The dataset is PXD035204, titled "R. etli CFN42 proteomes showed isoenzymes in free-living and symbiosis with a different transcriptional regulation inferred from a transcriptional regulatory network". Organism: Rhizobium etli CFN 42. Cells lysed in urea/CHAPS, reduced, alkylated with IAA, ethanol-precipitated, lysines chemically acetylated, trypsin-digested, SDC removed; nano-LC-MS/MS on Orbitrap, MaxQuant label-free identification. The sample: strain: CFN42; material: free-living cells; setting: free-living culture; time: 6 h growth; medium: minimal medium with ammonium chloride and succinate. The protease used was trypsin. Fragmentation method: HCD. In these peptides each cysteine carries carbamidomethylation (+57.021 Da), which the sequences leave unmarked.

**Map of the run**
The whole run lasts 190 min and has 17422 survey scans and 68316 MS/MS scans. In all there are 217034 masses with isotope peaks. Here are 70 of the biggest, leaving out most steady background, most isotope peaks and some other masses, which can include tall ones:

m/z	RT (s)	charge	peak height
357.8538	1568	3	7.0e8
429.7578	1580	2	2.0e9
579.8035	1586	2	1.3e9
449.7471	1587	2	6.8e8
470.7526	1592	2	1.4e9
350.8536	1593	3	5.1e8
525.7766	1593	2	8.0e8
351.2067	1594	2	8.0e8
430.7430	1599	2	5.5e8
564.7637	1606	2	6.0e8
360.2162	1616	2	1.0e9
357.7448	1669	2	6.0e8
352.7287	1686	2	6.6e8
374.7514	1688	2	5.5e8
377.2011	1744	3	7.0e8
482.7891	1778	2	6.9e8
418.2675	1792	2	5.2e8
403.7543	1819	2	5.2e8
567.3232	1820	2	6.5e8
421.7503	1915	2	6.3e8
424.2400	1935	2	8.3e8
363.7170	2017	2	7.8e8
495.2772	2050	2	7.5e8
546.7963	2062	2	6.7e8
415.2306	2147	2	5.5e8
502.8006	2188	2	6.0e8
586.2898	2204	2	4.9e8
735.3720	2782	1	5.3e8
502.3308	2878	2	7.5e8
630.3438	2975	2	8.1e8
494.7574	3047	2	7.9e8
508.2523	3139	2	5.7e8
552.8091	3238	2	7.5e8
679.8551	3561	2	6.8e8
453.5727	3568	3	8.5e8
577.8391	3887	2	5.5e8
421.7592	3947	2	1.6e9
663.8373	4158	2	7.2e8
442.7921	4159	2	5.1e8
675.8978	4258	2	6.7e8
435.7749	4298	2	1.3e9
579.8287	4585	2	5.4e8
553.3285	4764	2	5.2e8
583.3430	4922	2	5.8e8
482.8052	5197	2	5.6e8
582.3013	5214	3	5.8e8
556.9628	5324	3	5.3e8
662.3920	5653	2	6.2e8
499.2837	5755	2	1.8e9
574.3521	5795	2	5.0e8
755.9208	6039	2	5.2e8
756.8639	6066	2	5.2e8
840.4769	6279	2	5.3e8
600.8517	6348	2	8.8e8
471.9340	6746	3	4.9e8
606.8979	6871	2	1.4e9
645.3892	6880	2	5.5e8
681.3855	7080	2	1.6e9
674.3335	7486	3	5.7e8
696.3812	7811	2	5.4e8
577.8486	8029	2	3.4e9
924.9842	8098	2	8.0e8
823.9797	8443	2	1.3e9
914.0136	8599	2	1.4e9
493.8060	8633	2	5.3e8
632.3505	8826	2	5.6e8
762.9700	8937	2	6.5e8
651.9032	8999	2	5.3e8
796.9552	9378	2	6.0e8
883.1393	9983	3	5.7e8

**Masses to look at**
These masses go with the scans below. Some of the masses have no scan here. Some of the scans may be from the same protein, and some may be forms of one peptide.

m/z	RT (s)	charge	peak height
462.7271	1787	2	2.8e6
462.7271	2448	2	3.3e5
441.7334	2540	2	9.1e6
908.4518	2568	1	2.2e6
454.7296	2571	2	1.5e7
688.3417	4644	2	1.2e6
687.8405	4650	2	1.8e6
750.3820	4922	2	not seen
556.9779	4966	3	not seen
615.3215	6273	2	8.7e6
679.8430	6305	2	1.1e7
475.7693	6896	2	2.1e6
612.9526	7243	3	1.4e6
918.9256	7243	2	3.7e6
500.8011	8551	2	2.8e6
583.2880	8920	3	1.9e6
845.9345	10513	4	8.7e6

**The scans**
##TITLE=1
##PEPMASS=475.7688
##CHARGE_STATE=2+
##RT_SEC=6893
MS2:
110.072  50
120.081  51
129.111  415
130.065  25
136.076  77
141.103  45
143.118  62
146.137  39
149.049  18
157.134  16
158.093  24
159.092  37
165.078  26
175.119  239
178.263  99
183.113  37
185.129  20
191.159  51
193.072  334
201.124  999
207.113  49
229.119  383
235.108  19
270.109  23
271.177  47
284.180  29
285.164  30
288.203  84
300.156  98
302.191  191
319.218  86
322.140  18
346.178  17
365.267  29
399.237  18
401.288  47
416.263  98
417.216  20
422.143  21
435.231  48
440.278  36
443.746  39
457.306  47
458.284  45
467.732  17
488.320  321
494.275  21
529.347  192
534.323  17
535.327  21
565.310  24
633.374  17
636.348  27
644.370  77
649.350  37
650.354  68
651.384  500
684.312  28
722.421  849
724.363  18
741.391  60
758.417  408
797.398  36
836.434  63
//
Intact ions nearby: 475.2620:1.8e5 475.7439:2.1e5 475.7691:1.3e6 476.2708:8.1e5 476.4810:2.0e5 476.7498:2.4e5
Assigned peaks:
| m/z | ion |
|---|---|
| 175.119 | y1 +R |
| 288.203 | y2 +I |
| 401.288 | y3 +I |
| 488.320 | y4 +S |
| 651.384 | y5 +Y |
| 722.421 | y6 +A |
| 229.119 | b2 +DL |
| 300.156 | b3 +A |
| 158.093 | y1-NH3 |
| 271.177 | y2-NH3 |
| 633.374 | y5-H2O |
| 758.417 | b7-H2O |
| 201.124 | a2 |
| 157.134 | int LA-CO |
| 185.129 | int LA |
| 207.113 | int AY-CO |
| 235.108 | int AY |
| 322.140 | int AYS |
| 136.076 | immonium Y |
Proposed peptide: DLAYSIIR, secure
Protein: 2-oxoisovalerate dehydrogenase subunit alpha (bkDa1, Q2K1B5)

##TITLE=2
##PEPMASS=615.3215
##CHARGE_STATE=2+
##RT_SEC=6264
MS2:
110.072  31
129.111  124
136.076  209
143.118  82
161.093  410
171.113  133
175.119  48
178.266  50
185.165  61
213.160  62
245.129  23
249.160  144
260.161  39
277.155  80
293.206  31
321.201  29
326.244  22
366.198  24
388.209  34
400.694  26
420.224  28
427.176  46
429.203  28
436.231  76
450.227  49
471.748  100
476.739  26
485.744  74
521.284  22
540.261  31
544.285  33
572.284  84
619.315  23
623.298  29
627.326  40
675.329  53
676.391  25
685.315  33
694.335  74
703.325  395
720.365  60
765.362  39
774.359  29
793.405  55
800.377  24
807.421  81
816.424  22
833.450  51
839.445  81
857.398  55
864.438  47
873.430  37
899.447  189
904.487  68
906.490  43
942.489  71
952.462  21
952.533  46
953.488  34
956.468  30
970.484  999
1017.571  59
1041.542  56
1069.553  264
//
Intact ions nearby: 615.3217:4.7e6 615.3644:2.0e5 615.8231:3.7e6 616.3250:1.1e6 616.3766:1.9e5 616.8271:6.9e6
Assigned peaks:
| m/z | ion |
|---|---|
| 161.093 | y2 +AA |
| 260.161 | y3 +V |
| 953.488 | y10 |
| 277.155 | b2 +YL |
| 572.284 | b5 +TGH |
| 703.325 | b6 +M |
| 800.377 | b7 +P |
| 400.694 | b7²⁺ |
| 899.447 | b8 +V |
| 450.227 | b8²⁺ |
| 970.484 | b9 +A |
| 485.744 | b9²⁺ |
| 1069.553 | b10 +V |
| 685.315 | b6-H2O |
| 476.739 | b9-H2O²⁺ |
| 249.160 | a2 |
| 544.285 | a5 |
| 675.329 | a6 |
| 942.489 | a9 |
| 143.118 | int VA-CO |
| 171.113 | int VA |
| 427.176 | int TGHM |
| 110.072 | immonium H |
| 136.076 | immonium Y |
Proposed peptide: YLTGHMPVAVAA, secure
Protein: Thioredoxin reductase (trxBch, Q2K5Z4)

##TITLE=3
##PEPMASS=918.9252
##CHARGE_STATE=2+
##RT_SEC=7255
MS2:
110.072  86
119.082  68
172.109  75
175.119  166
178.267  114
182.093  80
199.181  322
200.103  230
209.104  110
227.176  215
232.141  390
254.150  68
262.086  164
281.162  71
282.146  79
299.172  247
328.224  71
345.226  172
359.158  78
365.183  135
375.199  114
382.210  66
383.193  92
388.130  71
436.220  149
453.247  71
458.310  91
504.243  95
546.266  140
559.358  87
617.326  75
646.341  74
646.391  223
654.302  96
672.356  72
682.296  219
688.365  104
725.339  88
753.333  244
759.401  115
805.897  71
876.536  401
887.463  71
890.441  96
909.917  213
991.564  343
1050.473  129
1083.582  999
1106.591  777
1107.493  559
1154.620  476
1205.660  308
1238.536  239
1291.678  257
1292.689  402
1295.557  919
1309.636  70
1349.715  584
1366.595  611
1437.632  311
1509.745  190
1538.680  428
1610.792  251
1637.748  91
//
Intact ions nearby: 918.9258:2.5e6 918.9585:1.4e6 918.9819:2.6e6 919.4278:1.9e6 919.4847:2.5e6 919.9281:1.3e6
Assigned peaks:
| m/z | ion |
|---|---|
| 175.119 | y1 +R |
| 375.199 | y3 +AE |
| 504.243 | y4 +E |
| 617.326 | y5 +L |
| 688.365 | y6 +A |
| 759.401 | y7 +A |
| 890.441 | y8 +M |
| 1050.473 | y9 +C |
| 1107.493 | y10 +G |
| 1238.536 | y11 +M |
| 1295.557 | y12 +G |
| 1366.595 | y13 +A |
| 1437.632 | y14 +A |
| 1538.680 | y15 +T |
| 1637.748 | y16 +V |
| 200.103 | b2 +QA |
| 299.172 | b3 +V |
| 182.093 | b2-H2O |
| 281.162 | b3-H2O |
| 282.146 | b3-NH3 |
| 382.210 | b4-H2O |
| 383.193 | b4-NH3 |
| 453.247 | b5-H2O |
| 172.109 | a2 |
| 909.917 | p-H2O²⁺ |
Proposed peptide: QAVTAAGMGCMAALEAER, secure
Protein: Thioredoxin reductase (trxBch, Q2K5Z4)

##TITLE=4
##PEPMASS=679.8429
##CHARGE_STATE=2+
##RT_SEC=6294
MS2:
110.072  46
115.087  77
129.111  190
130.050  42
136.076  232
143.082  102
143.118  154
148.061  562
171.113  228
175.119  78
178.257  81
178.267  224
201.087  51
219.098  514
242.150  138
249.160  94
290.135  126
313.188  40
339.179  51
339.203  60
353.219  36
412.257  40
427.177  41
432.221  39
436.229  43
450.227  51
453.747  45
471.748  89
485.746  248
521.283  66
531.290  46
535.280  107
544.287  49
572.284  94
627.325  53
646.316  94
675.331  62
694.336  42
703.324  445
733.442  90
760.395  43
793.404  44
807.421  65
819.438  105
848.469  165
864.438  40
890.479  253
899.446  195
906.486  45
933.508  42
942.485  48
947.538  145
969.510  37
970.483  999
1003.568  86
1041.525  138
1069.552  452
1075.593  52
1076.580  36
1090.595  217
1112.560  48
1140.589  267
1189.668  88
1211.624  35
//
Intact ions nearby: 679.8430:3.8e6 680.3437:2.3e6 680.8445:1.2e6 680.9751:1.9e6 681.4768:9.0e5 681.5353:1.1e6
Compared with scan 2, this peptide measures about 129.04 Da heavier. The peaks in common include that scan's b5, b6, b8, b8²⁺, b9, b9²⁺ and b10. Shifted by that mass: scan 2's y2 to 290.135 (y3 here).
Assigned peaks:
| m/z | ion |
|---|---|
| 148.061 | y1 +E |
| 219.098 | y2 +A |
| 290.135 | y3 +A |
| 572.284 | b5 |
| 703.324 | b6 +M |
| 899.446 | b8 +PV |
| 450.227 | b8²⁺ |
| 970.483 | b9 +A |
| 485.746 | b9²⁺ |
| 1069.552 | b10 +V |
| 535.280 | b10²⁺ |
| 1140.589 | b11 +A |
| 1211.624 | b12 +A |
| 130.050 | y1-H2O |
| 201.087 | y2-H2O |
| 249.160 | a2 |
| 544.287 | a5 |
| 675.331 | a6 |
| 942.485 | a9 |
| 115.087 | int AA-CO |
| 143.082 | int AA |
| 143.118 | int VA-CO |
| 171.113 | int VA |
| 242.150 | int AVA |
| 313.188 | int AVAA |
| 427.177 | int TGHM |
| 110.072 | immonium H |
| 136.076 | immonium Y |
Proposed peptide: YLTGHMPVAVAAE, secure
Protein: Thioredoxin reductase (trxBch, Q2K5Z4)

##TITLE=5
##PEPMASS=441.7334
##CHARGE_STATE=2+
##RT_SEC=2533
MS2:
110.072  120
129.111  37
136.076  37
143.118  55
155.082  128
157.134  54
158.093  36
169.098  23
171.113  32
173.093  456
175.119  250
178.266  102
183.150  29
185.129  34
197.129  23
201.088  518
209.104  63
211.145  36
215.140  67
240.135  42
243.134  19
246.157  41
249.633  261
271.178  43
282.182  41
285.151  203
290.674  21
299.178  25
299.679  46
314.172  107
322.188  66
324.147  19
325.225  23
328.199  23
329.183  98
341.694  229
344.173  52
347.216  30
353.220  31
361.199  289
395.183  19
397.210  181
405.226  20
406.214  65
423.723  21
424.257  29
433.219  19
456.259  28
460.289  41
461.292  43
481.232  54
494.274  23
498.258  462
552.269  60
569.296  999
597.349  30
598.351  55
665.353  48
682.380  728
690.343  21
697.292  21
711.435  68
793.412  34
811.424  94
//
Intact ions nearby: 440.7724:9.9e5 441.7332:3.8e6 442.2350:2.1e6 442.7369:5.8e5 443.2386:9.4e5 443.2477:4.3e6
Assigned peaks:
| m/z | ion |
|---|---|
| 175.119 | y1 +R |
| 361.199 | y2 +W |
| 498.258 | y3 +H |
| 569.296 | y4 +A |
| 285.151 | y4²⁺ |
| 682.380 | y5 +L |
| 341.694 | y5²⁺ |
| 811.424 | y6 +E |
| 406.214 | y6²⁺ |
| 201.088 | b2 +AE |
| 314.172 | b3 +L |
| 158.093 | y1-NH3 |
| 344.173 | y2-NH3 |
| 481.232 | y3-NH3 |
| 552.269 | y4-NH3 |
| 665.353 | y5-NH3 |
| 793.412 | y6-H2O |
| 397.210 | y6-H2O²⁺ |
| 690.343 | b6-H2O |
| 173.093 | a2 |
| 433.219 | p-NH3²⁺ |
| 157.134 | int LA-CO |
| 185.129 | int LA |
| 209.104 | int AH |
| 215.140 | int EL-CO |
| 243.134 | int EL |
| 322.188 | int LAH |
| 324.147 | int HW |
| 395.183 | int AHW |
| 110.072 | immonium H |
Proposed peptide: AELAHWR, uncertain; else AEIAHWR, uncertain
Protein: Alpha-mannosidase domain-containing protein (NXC12_PE00655, A0AAN1ENP0)

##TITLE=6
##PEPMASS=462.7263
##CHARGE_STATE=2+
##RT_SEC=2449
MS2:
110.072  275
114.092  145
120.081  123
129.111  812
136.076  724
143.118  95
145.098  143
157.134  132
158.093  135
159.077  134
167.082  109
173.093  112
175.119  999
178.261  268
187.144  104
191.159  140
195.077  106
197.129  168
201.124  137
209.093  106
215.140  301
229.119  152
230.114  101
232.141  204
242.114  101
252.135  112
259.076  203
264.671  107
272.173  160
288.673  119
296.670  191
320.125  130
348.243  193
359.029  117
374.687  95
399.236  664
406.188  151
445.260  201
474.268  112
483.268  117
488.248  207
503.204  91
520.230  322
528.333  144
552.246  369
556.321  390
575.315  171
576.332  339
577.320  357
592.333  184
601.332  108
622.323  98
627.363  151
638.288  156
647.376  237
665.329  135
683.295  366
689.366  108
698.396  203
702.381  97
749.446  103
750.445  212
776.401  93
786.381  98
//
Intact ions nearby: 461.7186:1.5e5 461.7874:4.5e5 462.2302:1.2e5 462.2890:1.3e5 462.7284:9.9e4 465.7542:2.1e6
Assigned peaks:
| m/z | ion |
|---|---|
| 175.119 | y1 +R |
| 552.246 | y4 +TEM(+15.99) |
| 665.329 | y5 +I |
| 159.077 | b2 +TG |
| 158.093 | y1-NH3 |
| 488.248 | y4-CH4SO |
| 601.332 | y5-CH4SO |
| 702.381 | y6-CH4SO |
| 374.687 | y6-H2O²⁺ |
| 242.114 | b3-H2O |
Proposed peptide: TGTITEM(+15.99)R, probable
Protein: Thioredoxin reductase (trxBch, Q2K5Z4)

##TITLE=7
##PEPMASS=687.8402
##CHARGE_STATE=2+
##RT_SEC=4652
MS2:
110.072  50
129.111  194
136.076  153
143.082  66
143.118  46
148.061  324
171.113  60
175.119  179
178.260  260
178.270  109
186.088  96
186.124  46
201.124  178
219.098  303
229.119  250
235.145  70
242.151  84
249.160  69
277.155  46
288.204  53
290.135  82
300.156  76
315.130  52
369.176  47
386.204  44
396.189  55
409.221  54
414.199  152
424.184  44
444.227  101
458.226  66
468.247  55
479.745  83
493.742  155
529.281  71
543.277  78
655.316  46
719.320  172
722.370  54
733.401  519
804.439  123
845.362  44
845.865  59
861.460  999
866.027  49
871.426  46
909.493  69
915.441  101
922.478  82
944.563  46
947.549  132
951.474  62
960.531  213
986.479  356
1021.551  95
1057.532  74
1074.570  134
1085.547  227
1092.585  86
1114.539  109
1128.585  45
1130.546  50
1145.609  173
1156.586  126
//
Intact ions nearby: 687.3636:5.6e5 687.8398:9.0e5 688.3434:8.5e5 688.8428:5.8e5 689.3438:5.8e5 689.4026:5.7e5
Against scan 4, this peptide measures about 15.99 Da heavier. Recurring here: that scan's y1, y2 and y3. Shifted by that mass, divided by the ion's charge: that scan's b6 to 719.320, b8 to 915.441, b8²⁺ to 458.226, b9 to 986.479, b9²⁺ to 493.742.
Assigned peaks:
| m/z | ion |
|---|---|
| 148.061 | y1 +E |
| 219.098 | y2 +A |
| 290.135 | y3 +A |
| 277.155 | b2 +YL |
| 719.320 | b6 |
| 915.441 | b8 +PV |
| 458.226 | b8²⁺ |
| 986.479 | b9 +A |
| 493.742 | b9²⁺ |
| 1085.547 | b10 +V |
| 543.277 | b10²⁺ |
| 1156.586 | b11 +A |
| 922.478 | b9-CH4SO |
| 1021.551 | b10-CH4SO |
| 1092.585 | b11-CH4SO |
| 249.160 | a2 |
| 1128.585 | a11 |
| 242.151 | int AVA |
| 409.221 | int LTGH |
| 110.072 | immonium H |
| 136.076 | immonium Y |
Proposed peptide: YLTGHM(+15.99)PVAVAAE, secure
Protein: Thioredoxin reductase (trxBch, Q2K5Z4)

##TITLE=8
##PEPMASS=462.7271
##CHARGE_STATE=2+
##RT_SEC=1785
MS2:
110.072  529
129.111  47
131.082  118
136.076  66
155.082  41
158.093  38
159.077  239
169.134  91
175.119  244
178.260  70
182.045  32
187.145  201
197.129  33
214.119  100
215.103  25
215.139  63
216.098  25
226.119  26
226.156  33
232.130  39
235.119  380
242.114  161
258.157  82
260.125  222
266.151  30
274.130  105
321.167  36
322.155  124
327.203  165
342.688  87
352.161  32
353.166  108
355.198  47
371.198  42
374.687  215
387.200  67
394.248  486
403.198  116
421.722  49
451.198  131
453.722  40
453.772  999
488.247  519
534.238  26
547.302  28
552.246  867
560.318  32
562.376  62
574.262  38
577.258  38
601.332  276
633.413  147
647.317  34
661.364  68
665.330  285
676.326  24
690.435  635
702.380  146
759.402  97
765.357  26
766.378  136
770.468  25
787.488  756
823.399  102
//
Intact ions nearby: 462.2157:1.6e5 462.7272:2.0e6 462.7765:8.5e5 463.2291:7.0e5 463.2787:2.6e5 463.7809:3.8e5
Same precursor as scan 6, but 11 min earlier. The peaks in common include scan 6's b2, y1, y4 and y5.
Assigned peaks:
| m/z | ion |
|---|---|
| 175.119 | y1 +R |
| 322.155 | y2 +M(+15.99) |
| 451.198 | y3 +E |
| 552.246 | y4 +T |
| 665.330 | y5 +I |
| 766.378 | y6 +T |
| 823.399 | y7 +G |
| 159.077 | b2 +TG |
| 260.125 | b3 +T |
| 158.093 | y1-NH3 |
| 258.157 | y2-CH4SO |
| 387.200 | y3-CH4SO |
| 488.247 | y4-CH4SO |
| 534.238 | y4-H2O |
| 601.332 | y5-CH4SO |
| 647.317 | y5-H2O |
| 702.380 | y6-CH4SO |
| 374.687 | y6-H2O²⁺ |
| 759.402 | y7-CH4SO |
| 403.198 | y7-H2O²⁺ |
| 242.114 | b3-H2O |
| 355.198 | b4-H2O |
| 131.082 | a2 |
| 232.130 | a3 |
| 453.722 | p-H2O²⁺ |
Proposed peptide: TGTITEM(+15.99)R, secure
Protein: Thioredoxin reductase (trxBch, Q2K5Z4)

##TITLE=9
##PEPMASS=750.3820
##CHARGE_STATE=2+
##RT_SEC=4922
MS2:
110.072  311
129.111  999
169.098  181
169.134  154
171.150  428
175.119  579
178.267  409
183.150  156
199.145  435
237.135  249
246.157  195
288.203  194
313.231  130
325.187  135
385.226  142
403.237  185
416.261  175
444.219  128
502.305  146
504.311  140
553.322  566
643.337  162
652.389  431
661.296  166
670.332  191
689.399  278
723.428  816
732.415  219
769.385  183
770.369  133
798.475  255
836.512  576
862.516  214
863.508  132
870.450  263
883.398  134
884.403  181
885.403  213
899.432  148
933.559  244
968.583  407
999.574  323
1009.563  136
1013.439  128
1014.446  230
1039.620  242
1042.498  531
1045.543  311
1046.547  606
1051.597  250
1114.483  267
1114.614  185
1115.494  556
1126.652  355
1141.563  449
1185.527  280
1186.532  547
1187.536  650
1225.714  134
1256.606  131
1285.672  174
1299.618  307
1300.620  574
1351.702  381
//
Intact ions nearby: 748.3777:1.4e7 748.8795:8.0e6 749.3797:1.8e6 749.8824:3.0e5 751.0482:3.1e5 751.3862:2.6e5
Assigned peaks:
| m/z | ion |
|---|---|
| 175.119 | y1 +R |
| 246.157 | y2 +A |
| 416.261 | y4 +AV |
| 553.322 | y5 +H |
| 652.389 | y6 +V |
| 723.428 | y7 +A |
| 836.512 | y8 +L |
| 999.574 | y9 +Y |
| 1285.672 | y12 +GND |
| 643.337 | y12²⁺ |
| 110.072 | immonium H |
Proposed peptide: VDGNDYLAVHAVAR, secure
Protein: 2-oxoisovalerate dehydrogenase subunit alpha (bkDa1, Q2K1B5)
Looks chimeric with: VHM(+15.99)AHIGHPLVGDTVYGAGFR (3+), giving b2 237.135, y6 670.332, y8 870.450, b8 899.432, y10 1042.498, y11 1141.563, y13 1351.702

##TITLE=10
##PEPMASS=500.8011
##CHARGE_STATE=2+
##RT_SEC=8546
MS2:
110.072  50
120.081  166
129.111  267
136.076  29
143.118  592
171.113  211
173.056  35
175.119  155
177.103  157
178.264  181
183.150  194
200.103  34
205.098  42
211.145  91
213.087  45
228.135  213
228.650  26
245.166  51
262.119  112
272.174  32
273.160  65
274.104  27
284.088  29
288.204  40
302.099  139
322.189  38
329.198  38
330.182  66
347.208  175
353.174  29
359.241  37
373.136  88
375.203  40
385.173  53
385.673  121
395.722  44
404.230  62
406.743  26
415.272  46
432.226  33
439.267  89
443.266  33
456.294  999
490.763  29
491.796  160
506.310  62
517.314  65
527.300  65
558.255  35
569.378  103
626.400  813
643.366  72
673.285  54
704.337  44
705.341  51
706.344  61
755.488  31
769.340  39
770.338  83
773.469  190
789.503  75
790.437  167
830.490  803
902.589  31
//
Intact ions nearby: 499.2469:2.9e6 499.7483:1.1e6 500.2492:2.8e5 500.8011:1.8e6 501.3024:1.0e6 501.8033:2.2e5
Assigned peaks:
| m/z | ion |
|---|---|
| 175.119 | y1 +R |
| 288.204 | y2 +L |
| 359.241 | y3 +A |
| 456.294 | y4 +P |
| 569.378 | y5 +I |
| 626.400 | y6 +G |
| 773.469 | y7 +F |
| 830.490 | y8 +G |
| 171.113 | b2 +GL |
| 228.135 | b3 +G |
| 375.203 | b4 +F |
| 432.226 | b5 +G |
| 439.267 | y4-NH3 |
| 527.300 | b6-H2O |
| 143.118 | a2 |
| 347.208 | a4 |
| 404.230 | a5 |
| 491.796 | p-H2O²⁺ |
| 177.103 | int GF-CO |
| 183.150 | int IP-CO |
| 205.098 | int GF |
| 211.145 | int IP |
| 262.119 | int GFG |
| 120.081 | immonium F |
Proposed peptide: GLGFGIPALR, secure
Protein: 2-oxoisovalerate dehydrogenase subunit alpha (bkDa1, Q2K1B5)

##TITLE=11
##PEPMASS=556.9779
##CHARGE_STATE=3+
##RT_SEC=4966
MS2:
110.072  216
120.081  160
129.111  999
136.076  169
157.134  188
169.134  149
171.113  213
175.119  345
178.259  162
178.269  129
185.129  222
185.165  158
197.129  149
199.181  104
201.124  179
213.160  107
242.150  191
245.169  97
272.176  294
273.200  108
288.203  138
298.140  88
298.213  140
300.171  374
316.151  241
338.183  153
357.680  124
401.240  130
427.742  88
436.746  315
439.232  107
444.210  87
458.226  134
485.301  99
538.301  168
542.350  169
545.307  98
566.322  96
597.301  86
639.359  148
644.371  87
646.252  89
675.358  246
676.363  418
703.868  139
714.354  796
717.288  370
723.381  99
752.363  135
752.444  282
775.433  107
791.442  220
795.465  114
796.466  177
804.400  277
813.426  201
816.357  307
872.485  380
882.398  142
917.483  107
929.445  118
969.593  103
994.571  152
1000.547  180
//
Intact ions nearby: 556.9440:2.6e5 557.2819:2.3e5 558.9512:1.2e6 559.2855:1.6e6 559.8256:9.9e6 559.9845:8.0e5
Assigned peaks:
| m/z | ion |
|---|---|
| 175.119 | y1 +R |
| 338.183 | y2 +Y |
| 439.232 | y3 +T |
| 675.358 | y5 +HV |
| 804.400 | y6 +E |
| 917.483 | y7 +I |
| 639.359 | b6 |
| 752.444 | b7 +L |
| 994.571 | b9 +IE |
| 566.322 | b10²⁺ +H |
| 110.072 | immonium H |
| 136.076 | immonium Y |
Proposed peptide: RNLGPTLIEHVTYR, secure
Protein: 2-oxoisovalerate dehydrogenase subunit alpha (bkDa1, Q2K1B5)

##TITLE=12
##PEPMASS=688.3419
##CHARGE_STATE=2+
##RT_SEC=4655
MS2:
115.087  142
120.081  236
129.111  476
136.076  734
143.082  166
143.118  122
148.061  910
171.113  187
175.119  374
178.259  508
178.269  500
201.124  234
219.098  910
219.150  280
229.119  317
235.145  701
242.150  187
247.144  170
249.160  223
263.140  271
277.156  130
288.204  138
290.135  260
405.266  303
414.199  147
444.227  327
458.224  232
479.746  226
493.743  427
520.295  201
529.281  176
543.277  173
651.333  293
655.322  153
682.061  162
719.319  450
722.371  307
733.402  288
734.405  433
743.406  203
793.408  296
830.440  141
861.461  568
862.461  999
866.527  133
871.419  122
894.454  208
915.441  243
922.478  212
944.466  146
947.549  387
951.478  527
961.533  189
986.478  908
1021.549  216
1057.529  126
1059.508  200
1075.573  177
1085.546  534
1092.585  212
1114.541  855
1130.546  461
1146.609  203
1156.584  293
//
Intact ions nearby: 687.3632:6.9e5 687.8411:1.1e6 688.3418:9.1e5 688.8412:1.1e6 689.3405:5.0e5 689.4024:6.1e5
Assigned peaks:
| m/z | ion |
|---|---|
| 148.061 | y1 +E |
| 219.098 | y2 +A |
| 290.135 | y3 +A |
| 277.156 | b2 +YL |
| 719.319 | b6 |
| 915.441 | b8 +PV |
| 458.224 | b8²⁺ |
| 986.478 | b9 +A |
| 493.743 | b9²⁺ |
| 1085.546 | b10 +V |
| 543.277 | b10²⁺ |
| 1156.584 | b11 +A |
| 655.322 | b6-CH4SO |
| 922.478 | b9-CH4SO |
| 1021.549 | b10-CH4SO |
| 1092.585 | b11-CH4SO |
| 249.160 | a2 |
| 242.150 | int AVA |
| 136.076 | immonium Y |
Proposed peptide: YLTGHM(+15.99)PVAVAAE at M+1, secure
Protein: Thioredoxin reductase (trxBch, Q2K5Z4)

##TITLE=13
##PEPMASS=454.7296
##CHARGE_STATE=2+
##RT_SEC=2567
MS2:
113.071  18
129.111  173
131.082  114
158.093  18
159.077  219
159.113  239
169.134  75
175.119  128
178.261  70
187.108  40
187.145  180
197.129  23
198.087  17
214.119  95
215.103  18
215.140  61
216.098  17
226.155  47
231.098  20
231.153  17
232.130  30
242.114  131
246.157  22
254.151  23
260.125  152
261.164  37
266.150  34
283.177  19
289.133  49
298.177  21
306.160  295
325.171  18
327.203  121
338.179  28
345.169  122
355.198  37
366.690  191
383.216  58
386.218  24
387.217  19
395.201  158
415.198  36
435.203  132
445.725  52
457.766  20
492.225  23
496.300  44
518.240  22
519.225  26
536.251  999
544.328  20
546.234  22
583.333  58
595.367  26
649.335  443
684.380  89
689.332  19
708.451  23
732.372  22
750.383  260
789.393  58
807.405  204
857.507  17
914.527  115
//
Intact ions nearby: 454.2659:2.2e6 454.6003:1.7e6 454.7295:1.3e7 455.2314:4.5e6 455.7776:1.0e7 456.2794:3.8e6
Against scan 6, the neutral mass is about 15.99 Da lighter. The peaks in common include scan 6's b2 and y1. Moved by the same mass: scan 6's y4 to 536.251, y5 to 649.335.
Assigned peaks:
| m/z | ion |
|---|---|
| 175.119 | y1 +R |
| 306.160 | y2 +M |
| 435.203 | y3 +E |
| 536.251 | y4 +T |
| 649.335 | y5 +I |
| 325.171 | y5²⁺ |
| 750.383 | y6 +T |
| 807.405 | y7 +G |
| 159.077 | b2 +TG |
| 260.125 | b3 +T |
| 158.093 | y1-NH3 |
| 289.133 | y2-NH3 |
| 518.240 | y4-H2O |
| 519.225 | y4-NH3 |
| 732.372 | y6-H2O |
| 366.690 | y6-H2O²⁺ |
| 789.393 | y7-H2O |
| 395.201 | y7-H2O²⁺ |
| 242.114 | b3-H2O |
| 355.198 | b4-H2O |
| 131.082 | a2 |
| 232.130 | a3 |
| 445.725 | p-H2O²⁺ |
| 187.145 | int TI-CO |
| 197.129 | int TI-H2O |
| 215.140 | int TI |
| 231.098 | int TE |
Proposed peptide: TGTITEMR, secure
Protein: Thioredoxin reductase (trxBch, Q2K5Z4)

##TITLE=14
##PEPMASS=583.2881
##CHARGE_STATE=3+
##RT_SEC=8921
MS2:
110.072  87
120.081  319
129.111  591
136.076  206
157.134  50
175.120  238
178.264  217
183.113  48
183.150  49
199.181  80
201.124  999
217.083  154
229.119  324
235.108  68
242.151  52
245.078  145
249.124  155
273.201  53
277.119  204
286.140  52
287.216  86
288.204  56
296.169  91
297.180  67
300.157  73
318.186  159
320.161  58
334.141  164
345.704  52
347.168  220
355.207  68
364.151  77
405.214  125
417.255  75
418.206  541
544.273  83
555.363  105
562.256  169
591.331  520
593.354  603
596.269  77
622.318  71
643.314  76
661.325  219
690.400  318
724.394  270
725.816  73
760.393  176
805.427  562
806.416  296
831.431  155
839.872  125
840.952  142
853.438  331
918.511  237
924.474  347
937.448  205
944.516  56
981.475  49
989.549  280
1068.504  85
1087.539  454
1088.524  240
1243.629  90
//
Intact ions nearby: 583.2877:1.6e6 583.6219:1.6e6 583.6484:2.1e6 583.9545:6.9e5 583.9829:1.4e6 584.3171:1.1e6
Assigned peaks:
| m/z | ion |
|---|---|
| 175.120 | y1 +R |
| 288.204 | y2 +I |
| 593.354 | y5 +PAH |
| 297.180 | y5²⁺ |
| 724.394 | y6 +M |
| 853.438 | y7 +E |
| 924.474 | y8 +A |
| 1087.539 | y9 +Y |
| 544.273 | y9²⁺ |
| 1243.629 | y11 +GV |
| 622.318 | y11²⁺ |
| 229.119 | b2 +DI |
| 562.256 | b5 +FEG |
| 661.325 | b6 +V |
| 643.314 | b6-H2O |
| 201.124 | a2 |
| 235.108 | int YA |
| 249.124 | int FE-CO |
| 277.119 | int FE |
| 286.140 | int EGV |
| 320.161 | int GVY |
| 334.141 | int FEG |
| 364.151 | int YAE |
| 110.072 | immonium H |
| 120.081 | immonium F |
| 136.076 | immonium Y |
Proposed peptide: DIFEGVYAEMPAHIR, secure
Protein: 2-oxoisovalerate dehydrogenase subunit alpha (bkDa1, Q2K1B5)

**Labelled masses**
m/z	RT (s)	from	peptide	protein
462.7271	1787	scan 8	TGTITEM(+15.99)R	trxBch
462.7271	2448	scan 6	TGTITEM(+15.99)R	trxBch
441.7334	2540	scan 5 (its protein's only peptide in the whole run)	AELAHWR (I or L uncertain)	Alpha-mannosidase domain-containing protein (A0AAN1ENP0) (rests on one peptide)
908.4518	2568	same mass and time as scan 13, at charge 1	TGTITEMR	trxBch
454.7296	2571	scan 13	TGTITEMR	trxBch
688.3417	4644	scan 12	YLTGHM(+15.99)PVAVAAE at M+1	trxBch
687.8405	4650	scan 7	YLTGHM(+15.99)PVAVAAE	trxBch
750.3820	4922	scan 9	VDGNDYLAVHAVAR	bkDa1
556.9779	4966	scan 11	RNLGPTLIEHVTYR	bkDa1
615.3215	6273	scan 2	YLTGHMPVAVAA	trxBch
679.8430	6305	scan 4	YLTGHMPVAVAAE	trxBch
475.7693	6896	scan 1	DLAYSIIR	bkDa1
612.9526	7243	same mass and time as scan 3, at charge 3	QAVTAAGMGCMAALEAER	trxBch
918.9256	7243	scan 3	QAVTAAGMGCMAALEAER	trxBch
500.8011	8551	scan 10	GLGFGIPALR	bkDa1
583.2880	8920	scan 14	DIFEGVYAEMPAHIR	bkDa1
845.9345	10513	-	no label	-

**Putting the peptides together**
- Scans 1, 9, 10, 11 and 14: 5 peptides of 2-oxoisovalerate dehydrogenase subunit alpha (bkDa1, Q2K1B5). These scans cover residues 49-56, 264-287, 295-308 and 388-402 of its 410 residues.
- Scans 2, 3, 4, 6, 7, 8, 12 and 13: 4 peptides of Thioredoxin reductase (trxBch, Q2K5Z4). These scans cover residues 231-238 and 294-324 of its 324 residues.